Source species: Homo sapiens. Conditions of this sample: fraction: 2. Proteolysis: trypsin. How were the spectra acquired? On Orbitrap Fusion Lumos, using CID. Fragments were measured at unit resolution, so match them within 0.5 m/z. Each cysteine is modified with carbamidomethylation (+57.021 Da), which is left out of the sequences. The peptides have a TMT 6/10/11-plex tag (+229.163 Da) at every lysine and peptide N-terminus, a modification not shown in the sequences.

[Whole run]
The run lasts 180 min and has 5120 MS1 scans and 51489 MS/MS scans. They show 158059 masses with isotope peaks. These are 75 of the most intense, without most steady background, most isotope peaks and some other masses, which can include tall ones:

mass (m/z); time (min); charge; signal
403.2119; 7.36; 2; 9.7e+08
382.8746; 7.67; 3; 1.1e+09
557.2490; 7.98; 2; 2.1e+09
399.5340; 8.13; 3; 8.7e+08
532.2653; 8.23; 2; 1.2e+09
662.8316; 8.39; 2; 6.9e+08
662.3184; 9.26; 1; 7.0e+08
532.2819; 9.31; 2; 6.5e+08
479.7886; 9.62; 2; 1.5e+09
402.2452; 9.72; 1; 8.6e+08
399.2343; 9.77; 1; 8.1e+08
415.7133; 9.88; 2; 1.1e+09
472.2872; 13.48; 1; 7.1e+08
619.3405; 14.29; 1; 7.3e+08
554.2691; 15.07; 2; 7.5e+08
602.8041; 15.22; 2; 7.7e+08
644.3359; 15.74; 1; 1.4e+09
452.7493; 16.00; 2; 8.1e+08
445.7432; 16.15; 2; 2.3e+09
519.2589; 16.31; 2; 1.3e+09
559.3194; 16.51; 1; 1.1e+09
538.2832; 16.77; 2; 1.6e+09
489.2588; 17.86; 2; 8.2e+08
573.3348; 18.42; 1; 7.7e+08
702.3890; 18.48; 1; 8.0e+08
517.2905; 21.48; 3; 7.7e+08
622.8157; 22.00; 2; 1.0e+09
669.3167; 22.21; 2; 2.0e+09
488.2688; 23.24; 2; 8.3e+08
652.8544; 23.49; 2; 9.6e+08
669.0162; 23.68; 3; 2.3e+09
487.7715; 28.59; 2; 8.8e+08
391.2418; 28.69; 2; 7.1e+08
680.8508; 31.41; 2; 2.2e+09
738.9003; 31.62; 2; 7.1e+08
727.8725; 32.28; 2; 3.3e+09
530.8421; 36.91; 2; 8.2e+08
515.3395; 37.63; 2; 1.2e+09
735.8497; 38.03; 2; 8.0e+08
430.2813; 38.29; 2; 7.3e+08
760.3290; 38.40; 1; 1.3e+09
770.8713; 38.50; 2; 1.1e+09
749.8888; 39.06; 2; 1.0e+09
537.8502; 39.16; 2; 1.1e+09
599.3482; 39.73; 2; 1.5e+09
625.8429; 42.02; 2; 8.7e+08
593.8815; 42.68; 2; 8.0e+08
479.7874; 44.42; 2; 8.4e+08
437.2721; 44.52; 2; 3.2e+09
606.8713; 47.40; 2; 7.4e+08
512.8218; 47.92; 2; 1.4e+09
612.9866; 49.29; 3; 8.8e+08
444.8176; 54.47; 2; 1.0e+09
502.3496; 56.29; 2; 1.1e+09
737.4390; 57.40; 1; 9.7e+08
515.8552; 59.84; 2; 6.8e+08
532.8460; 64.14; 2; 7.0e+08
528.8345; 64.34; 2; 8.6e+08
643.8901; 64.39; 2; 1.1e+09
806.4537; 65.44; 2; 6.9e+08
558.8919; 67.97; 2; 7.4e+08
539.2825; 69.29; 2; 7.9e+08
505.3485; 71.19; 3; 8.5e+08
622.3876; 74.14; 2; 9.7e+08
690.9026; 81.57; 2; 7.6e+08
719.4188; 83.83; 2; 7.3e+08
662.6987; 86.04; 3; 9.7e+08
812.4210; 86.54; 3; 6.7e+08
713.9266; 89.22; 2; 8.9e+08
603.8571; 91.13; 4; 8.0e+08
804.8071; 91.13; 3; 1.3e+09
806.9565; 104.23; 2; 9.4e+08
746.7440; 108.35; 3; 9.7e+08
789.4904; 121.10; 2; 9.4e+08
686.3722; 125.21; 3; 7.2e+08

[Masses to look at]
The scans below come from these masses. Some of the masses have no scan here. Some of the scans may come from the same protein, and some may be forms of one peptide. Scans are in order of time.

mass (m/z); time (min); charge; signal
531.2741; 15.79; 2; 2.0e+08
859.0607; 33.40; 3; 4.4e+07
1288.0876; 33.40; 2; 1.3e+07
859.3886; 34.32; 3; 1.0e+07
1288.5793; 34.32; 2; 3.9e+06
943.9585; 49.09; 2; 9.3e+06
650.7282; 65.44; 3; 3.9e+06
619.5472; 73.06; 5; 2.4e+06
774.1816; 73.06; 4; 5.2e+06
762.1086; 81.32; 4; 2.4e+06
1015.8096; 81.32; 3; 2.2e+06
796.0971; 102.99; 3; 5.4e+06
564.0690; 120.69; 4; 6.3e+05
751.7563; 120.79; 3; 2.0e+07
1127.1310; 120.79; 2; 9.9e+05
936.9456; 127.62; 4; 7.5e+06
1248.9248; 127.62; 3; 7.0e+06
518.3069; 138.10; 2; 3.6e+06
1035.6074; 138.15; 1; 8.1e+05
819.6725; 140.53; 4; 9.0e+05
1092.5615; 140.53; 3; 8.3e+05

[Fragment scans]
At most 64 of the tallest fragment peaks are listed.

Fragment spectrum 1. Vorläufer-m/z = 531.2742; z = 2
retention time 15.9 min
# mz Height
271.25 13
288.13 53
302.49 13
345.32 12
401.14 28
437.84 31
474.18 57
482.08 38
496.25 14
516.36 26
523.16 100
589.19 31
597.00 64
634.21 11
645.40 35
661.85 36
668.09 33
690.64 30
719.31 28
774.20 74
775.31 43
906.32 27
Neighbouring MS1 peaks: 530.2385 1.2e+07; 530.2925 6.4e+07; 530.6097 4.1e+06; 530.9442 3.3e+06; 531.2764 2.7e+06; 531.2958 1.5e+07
Suggested sequence: DENGELR (45%)
Fragment ions:
ion	m/z
y2-NH3+	271.25
y2+	288.13
b1+	345.32
y4+ or b2+	474.18
prec-NH3++	523.16
b4+	645.40
b5+	774.20
b5+ isotope	775.31

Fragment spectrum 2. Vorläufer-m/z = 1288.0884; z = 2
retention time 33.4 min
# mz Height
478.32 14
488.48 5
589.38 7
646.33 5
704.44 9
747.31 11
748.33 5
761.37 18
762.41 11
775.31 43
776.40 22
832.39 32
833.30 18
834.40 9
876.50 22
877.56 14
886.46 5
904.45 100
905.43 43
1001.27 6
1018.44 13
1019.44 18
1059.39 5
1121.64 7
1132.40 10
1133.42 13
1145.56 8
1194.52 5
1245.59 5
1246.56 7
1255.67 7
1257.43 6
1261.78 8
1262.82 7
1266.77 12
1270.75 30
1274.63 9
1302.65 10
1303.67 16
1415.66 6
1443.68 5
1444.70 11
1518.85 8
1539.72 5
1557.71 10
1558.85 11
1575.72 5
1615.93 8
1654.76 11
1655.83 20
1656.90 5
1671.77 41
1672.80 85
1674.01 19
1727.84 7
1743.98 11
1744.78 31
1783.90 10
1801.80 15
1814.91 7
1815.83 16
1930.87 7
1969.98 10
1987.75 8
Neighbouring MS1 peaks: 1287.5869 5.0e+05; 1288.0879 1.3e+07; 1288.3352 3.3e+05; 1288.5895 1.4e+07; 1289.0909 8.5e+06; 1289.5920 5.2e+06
Suggested sequence: SGGGTGEEPGSQGLNGEAGPEDSTR (99%)
Fragment ions:
ion	m/z
y4+	478.32
b4+	488.48
b5+	589.38
b6+	646.33
y6+	704.44
a7+	747.31
y7+	761.37
y7+ isotope	762.41
b7+	775.31
b7+ isotope	776.40
y8+	832.39
y8+ isotope	833.30
a8+	876.50
b8-H2O+	886.46
b8+	904.45
b8+ isotope	905.43
y10+	1018.44
y11+	1132.40
b11+	1145.56
b12-H2O+	1255.67
y13+	1302.65
a14+	1415.66
b14+	1443.68
b15-H2O+	1539.72
b15+	1557.71
b15+ isotope	1558.85
y17-NH3+	1654.76
y17+	1671.77
b18+	1814.91

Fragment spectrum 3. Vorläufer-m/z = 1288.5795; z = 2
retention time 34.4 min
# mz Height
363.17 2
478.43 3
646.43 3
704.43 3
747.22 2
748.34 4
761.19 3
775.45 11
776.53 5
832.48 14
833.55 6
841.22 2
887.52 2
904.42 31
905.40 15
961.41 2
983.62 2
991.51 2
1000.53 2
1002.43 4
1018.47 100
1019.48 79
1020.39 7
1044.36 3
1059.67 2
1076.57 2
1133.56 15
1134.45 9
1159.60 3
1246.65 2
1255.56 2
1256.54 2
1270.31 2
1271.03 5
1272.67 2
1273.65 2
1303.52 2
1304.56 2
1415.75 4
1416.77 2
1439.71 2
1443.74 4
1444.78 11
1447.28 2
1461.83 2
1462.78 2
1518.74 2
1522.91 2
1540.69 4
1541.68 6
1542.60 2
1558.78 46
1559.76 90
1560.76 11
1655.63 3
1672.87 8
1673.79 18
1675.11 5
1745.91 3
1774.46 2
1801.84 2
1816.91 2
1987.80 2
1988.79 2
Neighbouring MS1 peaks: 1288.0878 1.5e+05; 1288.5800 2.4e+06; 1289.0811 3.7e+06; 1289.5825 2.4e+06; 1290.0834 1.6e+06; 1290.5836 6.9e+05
Compared with scan 2, this peptide measures about 0.98 Da heavier. Shared peaks include scan 2's b6+, b7+, b8+, b14+, y4+, y6+, y8+ and y10+.
Suggested sequence: SGGGTGEEPGSQGLN[Deamidated]GEAGPEDSTR (99%)
Fragment ions:
ion	m/z
y3+	363.17
y4+	478.43
b6+	646.43
y6+	704.43
b7+	775.45
b7+ isotope	776.53
y8+	832.48
y8+ isotope	833.55
b8+	904.42
b8+ isotope	905.40
y9+	961.41
y10-H2O+	1000.53
y10+	1018.47
y10+ isotope	1019.48
y11+	1133.56
y11+ isotope	1134.45
y12+	1246.65
b12+	1273.65
y13+	1303.52
y13+ isotope	1304.56
a14+	1415.75
b14+	1443.74
b15-H2O+	1540.69
b15-NH3+	1541.68
b15-NH3+ isotope	1542.60
b15+	1558.78
y17+	1672.87
y20+	1987.80
y20+ isotope	1988.79

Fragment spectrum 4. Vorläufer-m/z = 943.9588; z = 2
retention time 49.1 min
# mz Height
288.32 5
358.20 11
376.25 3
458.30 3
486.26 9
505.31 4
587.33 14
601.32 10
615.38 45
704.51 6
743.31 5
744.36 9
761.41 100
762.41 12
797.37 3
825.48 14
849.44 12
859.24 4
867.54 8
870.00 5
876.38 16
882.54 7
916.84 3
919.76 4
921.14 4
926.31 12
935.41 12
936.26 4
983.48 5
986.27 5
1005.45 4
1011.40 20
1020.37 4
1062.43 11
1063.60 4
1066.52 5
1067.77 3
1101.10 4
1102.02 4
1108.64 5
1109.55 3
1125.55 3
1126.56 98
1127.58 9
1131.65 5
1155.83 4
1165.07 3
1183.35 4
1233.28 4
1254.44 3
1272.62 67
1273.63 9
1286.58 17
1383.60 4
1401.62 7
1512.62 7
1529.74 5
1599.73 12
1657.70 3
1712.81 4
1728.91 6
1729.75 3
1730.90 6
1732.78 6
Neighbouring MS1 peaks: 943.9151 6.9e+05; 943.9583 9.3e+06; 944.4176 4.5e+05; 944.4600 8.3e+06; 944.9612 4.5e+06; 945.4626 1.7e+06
Suggested sequence: QQEPLGEDCPSELR (99%)
Fragment ions:
ion	m/z
y2+	288.32
b1+	358.20
a2+	458.30
b2+	486.26
a3+	587.33
y5+	601.32
b3+	615.38
y6-H2O+	743.31
y6-NH3+	744.36
y6+	761.41
y6+ isotope	762.41
a5+	797.37
b5+	825.48
y7+	876.38
b6+	882.54
a7+	983.48
y8+	1005.45
b7+	1011.40
y9+	1062.43
y9+ isotope	1063.60
b8-H2O+	1108.64
b8+	1126.56
b8+ isotope	1127.58
y11+	1272.62
y11+ isotope	1273.63
b9+	1286.58
y12+	1401.62
y13-NH3+	1512.62
y13+	1529.74
b12+	1599.73
b13+	1712.81

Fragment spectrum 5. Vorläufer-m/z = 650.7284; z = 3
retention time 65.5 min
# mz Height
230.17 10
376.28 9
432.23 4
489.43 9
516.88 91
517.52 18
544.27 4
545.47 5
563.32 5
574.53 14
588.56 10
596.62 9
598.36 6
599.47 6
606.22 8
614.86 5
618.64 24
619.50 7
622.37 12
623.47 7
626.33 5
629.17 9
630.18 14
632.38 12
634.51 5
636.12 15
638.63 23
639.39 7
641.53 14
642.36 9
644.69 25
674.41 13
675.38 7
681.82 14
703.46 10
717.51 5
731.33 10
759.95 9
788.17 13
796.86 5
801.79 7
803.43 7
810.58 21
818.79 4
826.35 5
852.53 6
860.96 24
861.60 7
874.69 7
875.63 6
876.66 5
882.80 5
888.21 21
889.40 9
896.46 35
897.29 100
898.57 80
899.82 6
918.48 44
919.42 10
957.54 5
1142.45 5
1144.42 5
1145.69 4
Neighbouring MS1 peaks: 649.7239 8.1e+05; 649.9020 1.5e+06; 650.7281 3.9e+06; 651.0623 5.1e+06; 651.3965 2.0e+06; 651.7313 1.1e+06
Suggested sequence: TTIEEDKSVLK (99%)
Fragment ions:
ion	m/z
y1+	376.28
b2+	432.23
y2+	489.43
y5++	516.88
b3+	545.47
y6++	574.53
y3+	588.56
b7++	638.63
b4+	674.41
b8++	681.82
y8++	703.46
b9++	731.33
y9++	759.95
b10++	788.17
b5+	803.43
y10++	810.58
b6+	918.48
b6+ isotope	919.42

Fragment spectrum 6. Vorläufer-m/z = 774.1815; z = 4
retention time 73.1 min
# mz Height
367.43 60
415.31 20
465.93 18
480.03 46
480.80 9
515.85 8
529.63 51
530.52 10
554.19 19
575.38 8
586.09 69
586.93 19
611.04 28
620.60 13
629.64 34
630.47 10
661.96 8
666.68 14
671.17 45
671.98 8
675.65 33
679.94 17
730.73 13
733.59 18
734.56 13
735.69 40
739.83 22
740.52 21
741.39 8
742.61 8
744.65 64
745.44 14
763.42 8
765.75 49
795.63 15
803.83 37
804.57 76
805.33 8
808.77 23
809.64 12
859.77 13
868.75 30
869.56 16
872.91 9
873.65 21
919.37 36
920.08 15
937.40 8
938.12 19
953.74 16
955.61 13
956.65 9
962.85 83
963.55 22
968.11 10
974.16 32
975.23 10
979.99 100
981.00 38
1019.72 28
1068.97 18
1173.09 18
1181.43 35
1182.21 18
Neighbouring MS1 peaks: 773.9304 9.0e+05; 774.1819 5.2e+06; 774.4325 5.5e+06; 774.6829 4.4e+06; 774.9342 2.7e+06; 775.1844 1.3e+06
Suggested sequence: KLEEVLSTEGAEENGNSDKK (99%)
Fragment ions:
ion	m/z
y2++	367.43
b3++	415.31
b4++	480.03
b5++	529.63
b6++	586.09
y7++	611.04
b7++	629.64
y8++	675.65
b8++ or y15+++	679.94
y2+	733.59
b9++	744.65
y11++	803.83
b11++	808.77
y12++	868.75
b12++	872.91
y13++	919.37
b13++	937.40
y14++	962.85
y16++	1068.97
b18++	1181.43

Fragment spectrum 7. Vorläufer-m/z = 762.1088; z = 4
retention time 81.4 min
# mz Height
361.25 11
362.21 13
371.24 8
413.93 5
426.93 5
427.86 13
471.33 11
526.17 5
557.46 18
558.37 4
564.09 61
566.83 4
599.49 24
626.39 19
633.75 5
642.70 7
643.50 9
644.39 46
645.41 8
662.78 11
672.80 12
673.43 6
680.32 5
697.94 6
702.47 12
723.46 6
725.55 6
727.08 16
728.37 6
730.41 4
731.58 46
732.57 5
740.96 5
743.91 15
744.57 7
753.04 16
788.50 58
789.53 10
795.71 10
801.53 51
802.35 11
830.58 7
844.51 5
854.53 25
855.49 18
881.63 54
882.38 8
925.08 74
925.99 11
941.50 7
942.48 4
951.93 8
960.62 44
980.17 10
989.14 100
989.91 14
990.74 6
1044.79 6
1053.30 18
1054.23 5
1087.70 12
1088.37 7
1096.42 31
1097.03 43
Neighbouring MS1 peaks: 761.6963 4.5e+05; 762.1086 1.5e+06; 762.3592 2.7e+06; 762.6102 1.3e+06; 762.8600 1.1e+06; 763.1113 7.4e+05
Suggested sequence: MPVSPISQGASWAQEDQQDADEDRR (99%)
Fragment ions:
ion	m/z
b1+	361.25
b3+	557.46
y9++	566.83
b10++	599.49
b4-H2O+	626.39
b4+	644.39
b4+ isotope	645.41
y18+++	702.47
b5-H2O+	723.46
b12-H2O++	727.08
y19+++	731.58
y12-H2O++	743.91
y12++	753.04
y13++	788.50
y21+++	801.53
b6+	854.53
y14++	881.63
y15++	925.08
b7+	941.50
b7+ isotope	942.48
y16++	960.62
y17-H2O++	980.17
y17++	989.14
y18++	1053.30
y19-H2O++	1087.70
y19++	1096.42

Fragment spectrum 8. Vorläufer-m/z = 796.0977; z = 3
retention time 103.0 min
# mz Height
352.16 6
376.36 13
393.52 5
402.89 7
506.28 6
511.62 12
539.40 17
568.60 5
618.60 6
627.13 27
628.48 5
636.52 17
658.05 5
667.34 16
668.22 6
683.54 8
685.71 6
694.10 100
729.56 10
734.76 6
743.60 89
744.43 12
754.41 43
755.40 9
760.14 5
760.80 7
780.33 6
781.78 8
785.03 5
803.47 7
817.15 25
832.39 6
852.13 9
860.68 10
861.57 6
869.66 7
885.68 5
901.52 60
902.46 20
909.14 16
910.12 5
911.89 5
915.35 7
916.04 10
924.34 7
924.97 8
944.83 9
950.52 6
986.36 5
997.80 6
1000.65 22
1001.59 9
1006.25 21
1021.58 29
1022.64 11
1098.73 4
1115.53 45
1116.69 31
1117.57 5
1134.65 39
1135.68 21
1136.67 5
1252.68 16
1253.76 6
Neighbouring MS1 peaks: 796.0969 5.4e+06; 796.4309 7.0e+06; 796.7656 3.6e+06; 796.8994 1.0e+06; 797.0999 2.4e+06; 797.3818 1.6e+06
Suggested sequence: YLQSTQAIHDVFSQYK (99%)
Fragment ions:
ion	m/z
y1+	376.36
b2+	506.28
y2+	539.40
y8++	627.13
b9++	636.52
y3+	667.34
y3+ isotope	668.22
y9++	683.54
b10++	694.10
b11++	743.60
y4+	754.41
y4+ isotope	755.40
b12++	817.15
b13++	860.68
y5+	901.52
y5+ isotope	902.46
b6+	950.52
y6+	1000.65
y6+ isotope	1001.59
b15++	1006.25
b7+	1021.58
b7+ isotope	1022.64
y7+	1115.53
y7+ isotope	1116.69
b8+	1134.65
b8+ isotope	1135.68
y8+	1252.68

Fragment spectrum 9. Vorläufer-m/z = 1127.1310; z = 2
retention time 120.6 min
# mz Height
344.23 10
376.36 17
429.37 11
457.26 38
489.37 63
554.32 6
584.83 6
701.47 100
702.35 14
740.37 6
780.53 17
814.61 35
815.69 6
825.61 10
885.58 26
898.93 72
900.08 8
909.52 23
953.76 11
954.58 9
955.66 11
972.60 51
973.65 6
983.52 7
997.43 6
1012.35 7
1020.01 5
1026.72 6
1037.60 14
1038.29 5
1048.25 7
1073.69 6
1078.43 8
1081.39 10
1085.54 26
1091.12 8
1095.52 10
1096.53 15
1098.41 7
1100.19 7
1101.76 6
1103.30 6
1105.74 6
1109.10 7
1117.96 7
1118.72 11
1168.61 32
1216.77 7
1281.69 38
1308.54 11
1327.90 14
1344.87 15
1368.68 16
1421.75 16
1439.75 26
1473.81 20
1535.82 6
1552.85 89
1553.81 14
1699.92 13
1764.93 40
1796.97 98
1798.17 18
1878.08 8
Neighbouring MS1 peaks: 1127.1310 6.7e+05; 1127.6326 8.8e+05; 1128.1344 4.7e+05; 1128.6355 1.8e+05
Suggested sequence: NLPPEEQMISALPDIK (99%)
Fragment ions:
ion	m/z
b1+	344.23
y1+	376.36
a2+	429.37
b2+	457.26
y2+	489.37
b3+	554.32
y4+	701.47
y4+ isotope	702.35
b5+	780.53
y5+	814.61
y5+ isotope	815.69
y6+	885.58
y14++	898.93
b6+	909.52
y15++ or y7-NH3+	955.66
y7+	972.60
y7+ isotope	973.65
b7+	1037.60
b8+	1168.61
y9+	1216.77
b9+	1281.69
y10+	1344.87
b10+	1368.68
b11-H2O+	1421.75
b11+	1439.75
y11+	1473.81
b12-NH3+	1535.82
b12+	1552.85
b12+ isotope	1553.81
y13+	1699.92
b14+	1764.93
y14+	1796.97
y14+ isotope	1798.17
b15+	1878.08

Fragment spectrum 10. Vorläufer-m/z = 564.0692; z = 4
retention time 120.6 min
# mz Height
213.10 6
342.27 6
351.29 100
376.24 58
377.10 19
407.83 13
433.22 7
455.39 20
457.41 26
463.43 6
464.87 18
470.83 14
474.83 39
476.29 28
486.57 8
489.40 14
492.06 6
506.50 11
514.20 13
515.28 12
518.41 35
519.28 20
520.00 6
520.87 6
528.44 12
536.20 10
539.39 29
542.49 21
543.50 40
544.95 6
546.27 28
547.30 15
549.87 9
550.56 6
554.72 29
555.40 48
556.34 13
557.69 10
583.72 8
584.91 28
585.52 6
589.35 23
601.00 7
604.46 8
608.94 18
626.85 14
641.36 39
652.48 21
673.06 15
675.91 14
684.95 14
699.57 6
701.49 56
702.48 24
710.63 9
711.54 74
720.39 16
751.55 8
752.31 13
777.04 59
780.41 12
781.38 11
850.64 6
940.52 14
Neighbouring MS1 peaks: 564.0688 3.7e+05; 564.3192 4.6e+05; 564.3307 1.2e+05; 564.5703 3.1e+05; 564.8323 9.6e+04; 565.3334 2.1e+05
The same neutral mass as scan 9, at another charge and at about the same time. The peaks in common include that scan's b2+, b5+, y1+, y2+ and y4+.
Suggested sequence: NLPPEEQMISALPDIK (99%)
Fragment ions:
ion	m/z
y4++	351.29
y1+	376.24
y1+ isotope	377.10
y5++	407.83
b2+	457.41
y2+	489.40
y8++	543.50
b8++	584.91
y3+	604.46
y9++	608.94
b9++	641.36
y10++	673.06
b10++	684.95
y4+	701.49
y4+ isotope	702.48
b11-H2O++	711.54
b11++	720.39
b12++	777.04
b5+	780.41
y13++	850.64

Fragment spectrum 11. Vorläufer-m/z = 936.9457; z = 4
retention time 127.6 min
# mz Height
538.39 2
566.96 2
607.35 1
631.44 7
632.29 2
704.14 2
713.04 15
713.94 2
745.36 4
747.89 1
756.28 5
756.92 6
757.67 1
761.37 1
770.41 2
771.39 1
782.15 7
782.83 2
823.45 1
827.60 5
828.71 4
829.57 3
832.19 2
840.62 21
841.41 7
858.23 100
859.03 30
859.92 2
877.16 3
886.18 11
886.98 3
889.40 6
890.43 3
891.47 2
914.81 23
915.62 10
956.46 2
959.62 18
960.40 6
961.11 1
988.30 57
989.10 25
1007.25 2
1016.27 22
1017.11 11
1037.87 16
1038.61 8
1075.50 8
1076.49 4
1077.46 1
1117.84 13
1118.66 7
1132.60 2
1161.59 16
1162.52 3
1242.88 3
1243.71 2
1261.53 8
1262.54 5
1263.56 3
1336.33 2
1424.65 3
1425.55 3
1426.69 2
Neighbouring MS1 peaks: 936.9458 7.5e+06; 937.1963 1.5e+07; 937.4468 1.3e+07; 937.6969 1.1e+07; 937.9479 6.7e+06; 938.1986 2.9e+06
Suggested sequence: VDSDDQWGEYSCVFLPEPMGTANIQLHGPPR (90%)
Fragment ions:
ion	m/z
b10++	713.04
y16++	858.23
b13++	886.18
b6+	889.40
b6+ isotope	890.43
y17++	914.81
b14++	959.62
y18++	988.30
b15++	1016.27
y19++	1037.87
b7+	1075.50
b7+ isotope	1076.49
y20++	1117.84
b8+	1132.60
b9+	1261.53
b10+	1424.65

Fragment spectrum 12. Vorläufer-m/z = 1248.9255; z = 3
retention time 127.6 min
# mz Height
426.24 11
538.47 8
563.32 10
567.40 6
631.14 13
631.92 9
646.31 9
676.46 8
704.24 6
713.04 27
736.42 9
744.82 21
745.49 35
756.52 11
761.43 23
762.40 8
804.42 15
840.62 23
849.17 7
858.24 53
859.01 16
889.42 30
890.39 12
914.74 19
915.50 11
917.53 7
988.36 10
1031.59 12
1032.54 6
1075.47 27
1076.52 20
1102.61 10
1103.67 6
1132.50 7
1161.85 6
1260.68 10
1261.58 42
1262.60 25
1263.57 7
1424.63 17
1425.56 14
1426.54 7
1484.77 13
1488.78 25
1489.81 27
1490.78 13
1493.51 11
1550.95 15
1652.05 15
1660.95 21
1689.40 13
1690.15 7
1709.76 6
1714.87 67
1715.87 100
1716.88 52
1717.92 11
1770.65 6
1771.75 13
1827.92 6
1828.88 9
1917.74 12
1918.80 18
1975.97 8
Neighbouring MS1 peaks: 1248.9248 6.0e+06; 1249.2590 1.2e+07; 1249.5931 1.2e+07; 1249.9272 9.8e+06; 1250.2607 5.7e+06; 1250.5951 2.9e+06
Same neutral mass as scan 11, at another charge and at about the same time. Shared peaks include scan 11's b7+, b8+, b9+, b10+, b10++, y16++, y17++ and y18++.
Suggested sequence: VDSDDQWGEYSCVFLPEPMGTANIQLHGPPR (99%)
Fragment ions:
ion	m/z
y4+	426.24
b7++	538.47
y5+	563.32
y12++ or b9++	631.14
b4+	646.31
y6+	676.46
b10++	713.04
y14++	744.82
y20+++	745.49
b11++	756.52
b5+	761.43
b5+ isotope	762.40
y7+	804.42
y16-H2O++	849.17
y16++	858.24
b6+	889.42
b6+ isotope	890.39
y17++	914.74
y8+	917.53
y18++	988.36
y9+	1031.59
y9+ isotope	1032.54
b7+	1075.47
b7+ isotope	1076.52
y10+	1102.61
y10+ isotope	1103.67
b8+	1132.50
y12+	1260.68
b9+	1261.58
b9+ isotope	1262.60
b10+	1424.63
b10+ isotope	1425.56
y14+	1488.78
y14+ isotope	1489.81
y16+	1714.87
b13+	1770.65
y17+	1827.92
b14+	1917.74

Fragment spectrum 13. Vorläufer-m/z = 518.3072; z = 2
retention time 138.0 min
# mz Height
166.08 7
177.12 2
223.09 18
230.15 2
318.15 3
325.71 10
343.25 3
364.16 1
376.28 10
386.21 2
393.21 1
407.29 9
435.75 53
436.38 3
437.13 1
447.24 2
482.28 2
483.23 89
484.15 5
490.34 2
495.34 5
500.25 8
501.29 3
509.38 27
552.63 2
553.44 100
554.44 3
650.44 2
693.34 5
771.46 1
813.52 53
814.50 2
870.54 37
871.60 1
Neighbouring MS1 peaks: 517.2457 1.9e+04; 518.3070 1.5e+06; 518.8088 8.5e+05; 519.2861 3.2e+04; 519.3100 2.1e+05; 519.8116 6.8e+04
Suggested sequence: LPLPYGF (90%); or LPIPYGF (10%)
Fragment ions (first sequence):
ion	m/z
y1+	166.08
y2+	223.09
b1+	343.25
y3+	386.21
y4+	483.23
y4+ isotope	484.15
prec-H2O++	509.38
b3+	553.44
b3+ isotope	554.44
b4+	650.44
y6+	693.34
b5+	813.52
b5+ isotope	814.50
b6+	870.54
b6+ isotope	871.60

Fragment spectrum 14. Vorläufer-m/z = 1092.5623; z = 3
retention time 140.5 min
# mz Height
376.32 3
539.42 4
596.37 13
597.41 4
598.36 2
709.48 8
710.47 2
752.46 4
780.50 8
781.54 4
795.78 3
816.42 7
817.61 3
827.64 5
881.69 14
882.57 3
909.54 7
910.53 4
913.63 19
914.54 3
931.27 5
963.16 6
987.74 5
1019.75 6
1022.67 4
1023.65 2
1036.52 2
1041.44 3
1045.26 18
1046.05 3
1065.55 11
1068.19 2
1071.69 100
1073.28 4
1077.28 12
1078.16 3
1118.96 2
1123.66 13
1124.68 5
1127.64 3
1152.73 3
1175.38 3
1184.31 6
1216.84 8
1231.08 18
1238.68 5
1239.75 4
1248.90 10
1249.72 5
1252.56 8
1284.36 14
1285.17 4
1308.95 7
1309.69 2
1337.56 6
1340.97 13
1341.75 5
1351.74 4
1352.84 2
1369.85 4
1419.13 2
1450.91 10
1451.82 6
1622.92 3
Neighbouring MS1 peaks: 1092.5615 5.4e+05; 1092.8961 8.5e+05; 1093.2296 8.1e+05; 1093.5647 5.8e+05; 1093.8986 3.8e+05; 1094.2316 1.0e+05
Suggested sequence: M[Oxidation]RGPEPGPQPTMEGDVLDTLEALGYK (85%); or MRGPEPGPQPTM[Oxidation]EGDVLDTLEALGYK (10%)
Fragment ions (first sequence):
ion	m/z
y1+	376.32
y2+	539.42
y3+	596.37
y3+ isotope	597.41
y4+	709.48
y4+ isotope	710.47
y5+	780.50
y5+ isotope	781.54
b5+	816.42
b5+ isotope	817.61
b13++	827.64
y6+	909.54
y6+ isotope	910.53
b15++ or b6+	913.63
b16++	963.16
b17++	1019.75
y7+	1022.67
y7+ isotope	1023.65
b18++	1077.28
y8+	1123.66
y8+ isotope	1124.68
b19++	1127.64
b20++	1184.31
y21++	1231.08
y9+	1238.68
b21++	1248.90
b22++	1284.36
b23++	1340.97
y10+	1351.74
y10+ isotope	1352.84
y11+ or b25++	1450.91
y13+	1622.92

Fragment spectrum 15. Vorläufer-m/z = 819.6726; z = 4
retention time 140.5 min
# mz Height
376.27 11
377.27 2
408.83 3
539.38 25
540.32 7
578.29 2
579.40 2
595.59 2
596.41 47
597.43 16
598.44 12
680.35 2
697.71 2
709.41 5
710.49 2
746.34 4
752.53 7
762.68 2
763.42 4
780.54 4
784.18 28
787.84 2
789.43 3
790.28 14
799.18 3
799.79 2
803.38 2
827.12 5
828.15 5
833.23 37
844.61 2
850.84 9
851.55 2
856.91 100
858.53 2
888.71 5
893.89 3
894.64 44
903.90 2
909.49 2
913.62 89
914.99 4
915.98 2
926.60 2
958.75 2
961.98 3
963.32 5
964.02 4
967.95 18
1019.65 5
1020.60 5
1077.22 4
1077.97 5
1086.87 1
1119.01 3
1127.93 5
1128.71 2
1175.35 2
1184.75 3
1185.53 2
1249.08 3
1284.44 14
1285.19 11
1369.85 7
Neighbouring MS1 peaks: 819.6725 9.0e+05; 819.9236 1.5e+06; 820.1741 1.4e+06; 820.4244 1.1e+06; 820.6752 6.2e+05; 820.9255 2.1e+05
The same neutral mass as scan 14, at another charge and at about the same time. Recurring here: that scan's b17++, b18++, b22++, y1+, y2+, y3+, y4+ and y5+.
Suggested sequence: M[Oxidation]RGPEPGPQPTMEGDVLDTLEALGYK (90%); or MRGPEPGPQPTM[Oxidation]EGDVLDTLEALGYK (10%)
Fragment ions (first sequence):
ion	m/z
y1+	376.27
b5++	408.83
y2+	539.38
y2+ isotope	540.32
y3+	596.41
y3+ isotope	597.43
y4+	709.41
y4+ isotope	710.49
y5+	780.54
b15++	913.62
b17++	1019.65
b18++	1077.22
b22++	1284.44

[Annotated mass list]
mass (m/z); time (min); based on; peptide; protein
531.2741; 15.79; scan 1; DENGELR (only a guess); PPM1G, if the peptide is right
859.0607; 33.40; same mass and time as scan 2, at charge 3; SGGGTGEEPGSQGLNGEAGPEDSTR; PPM1G
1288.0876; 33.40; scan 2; SGGGTGEEPGSQGLNGEAGPEDSTR; PPM1G
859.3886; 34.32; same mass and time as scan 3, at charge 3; SGGGTGEEPGSQGLN[Deamidated]GEAGPEDSTR; PPM1G
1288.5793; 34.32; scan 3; SGGGTGEEPGSQGLN[Deamidated]GEAGPEDSTR; PPM1G
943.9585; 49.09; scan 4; QQEPLGEDCPSELR; MLKL
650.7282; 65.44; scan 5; TTIEEDKSVLK; SETD3
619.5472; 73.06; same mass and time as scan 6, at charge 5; KLEEVLSTEGAEENGNSDKK; PPM1G
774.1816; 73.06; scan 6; KLEEVLSTEGAEENGNSDKK; PPM1G
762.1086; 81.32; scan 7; MPVSPISQGASWAQEDQQDADEDRR; MLKL
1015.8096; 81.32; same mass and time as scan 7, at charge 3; MPVSPISQGASWAQEDQQDADEDRR; MLKL
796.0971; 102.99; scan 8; YLQSTQAIHDVFSQYK; SETD3
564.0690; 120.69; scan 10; NLPPEEQMISALPDIK; PPM1G
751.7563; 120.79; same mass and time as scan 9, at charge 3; NLPPEEQMISALPDIK; PPM1G
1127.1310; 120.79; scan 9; NLPPEEQMISALPDIK; PPM1G
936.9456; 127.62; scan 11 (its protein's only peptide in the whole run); VDSDDQWGEYSCVFLPEPMGTANIQLHGPPR; BSG (rests on one peptide)
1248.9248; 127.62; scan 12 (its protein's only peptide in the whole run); VDSDDQWGEYSCVFLPEPMGTANIQLHGPPR; BSG (rests on one peptide)
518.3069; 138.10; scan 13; LPLPYGF; PPM1G (or a close relative)
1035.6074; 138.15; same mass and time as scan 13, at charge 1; LPLPYGF; PPM1G (or a close relative)
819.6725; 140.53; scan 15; M[Oxidation]RGPEPGPQPTMEGDVLDTLEALGYK (site uncertain); FAM98B
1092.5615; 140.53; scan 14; M[Oxidation]RGPEPGPQPTMEGDVLDTLEALGYK (site uncertain); FAM98B

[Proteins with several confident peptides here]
- Scans 2, 3, 6, 9, 10 and 13: 4 peptides of Protein phosphatase 1G (PPM1G, O15355). These scans cover residues 23-29, 173-197, 410-425 and 521-540 of its 546 residues. 1 of the peptides could also come from a close relative. Scan 1 may belong here too.
- Scans 4 and 7: 2 peptides of Mixed lineage kinase domain-like protein (MLKL, Q8NB16). These scans cover residues 122-146 and 429-442 of its 471 residues.
- Scans 5 and 8: 2 peptides of Actin-histidine N-methyltransferase (SETD3, Q86TU7). These scans cover residues 196-211 and 443-453 of its 594 residues.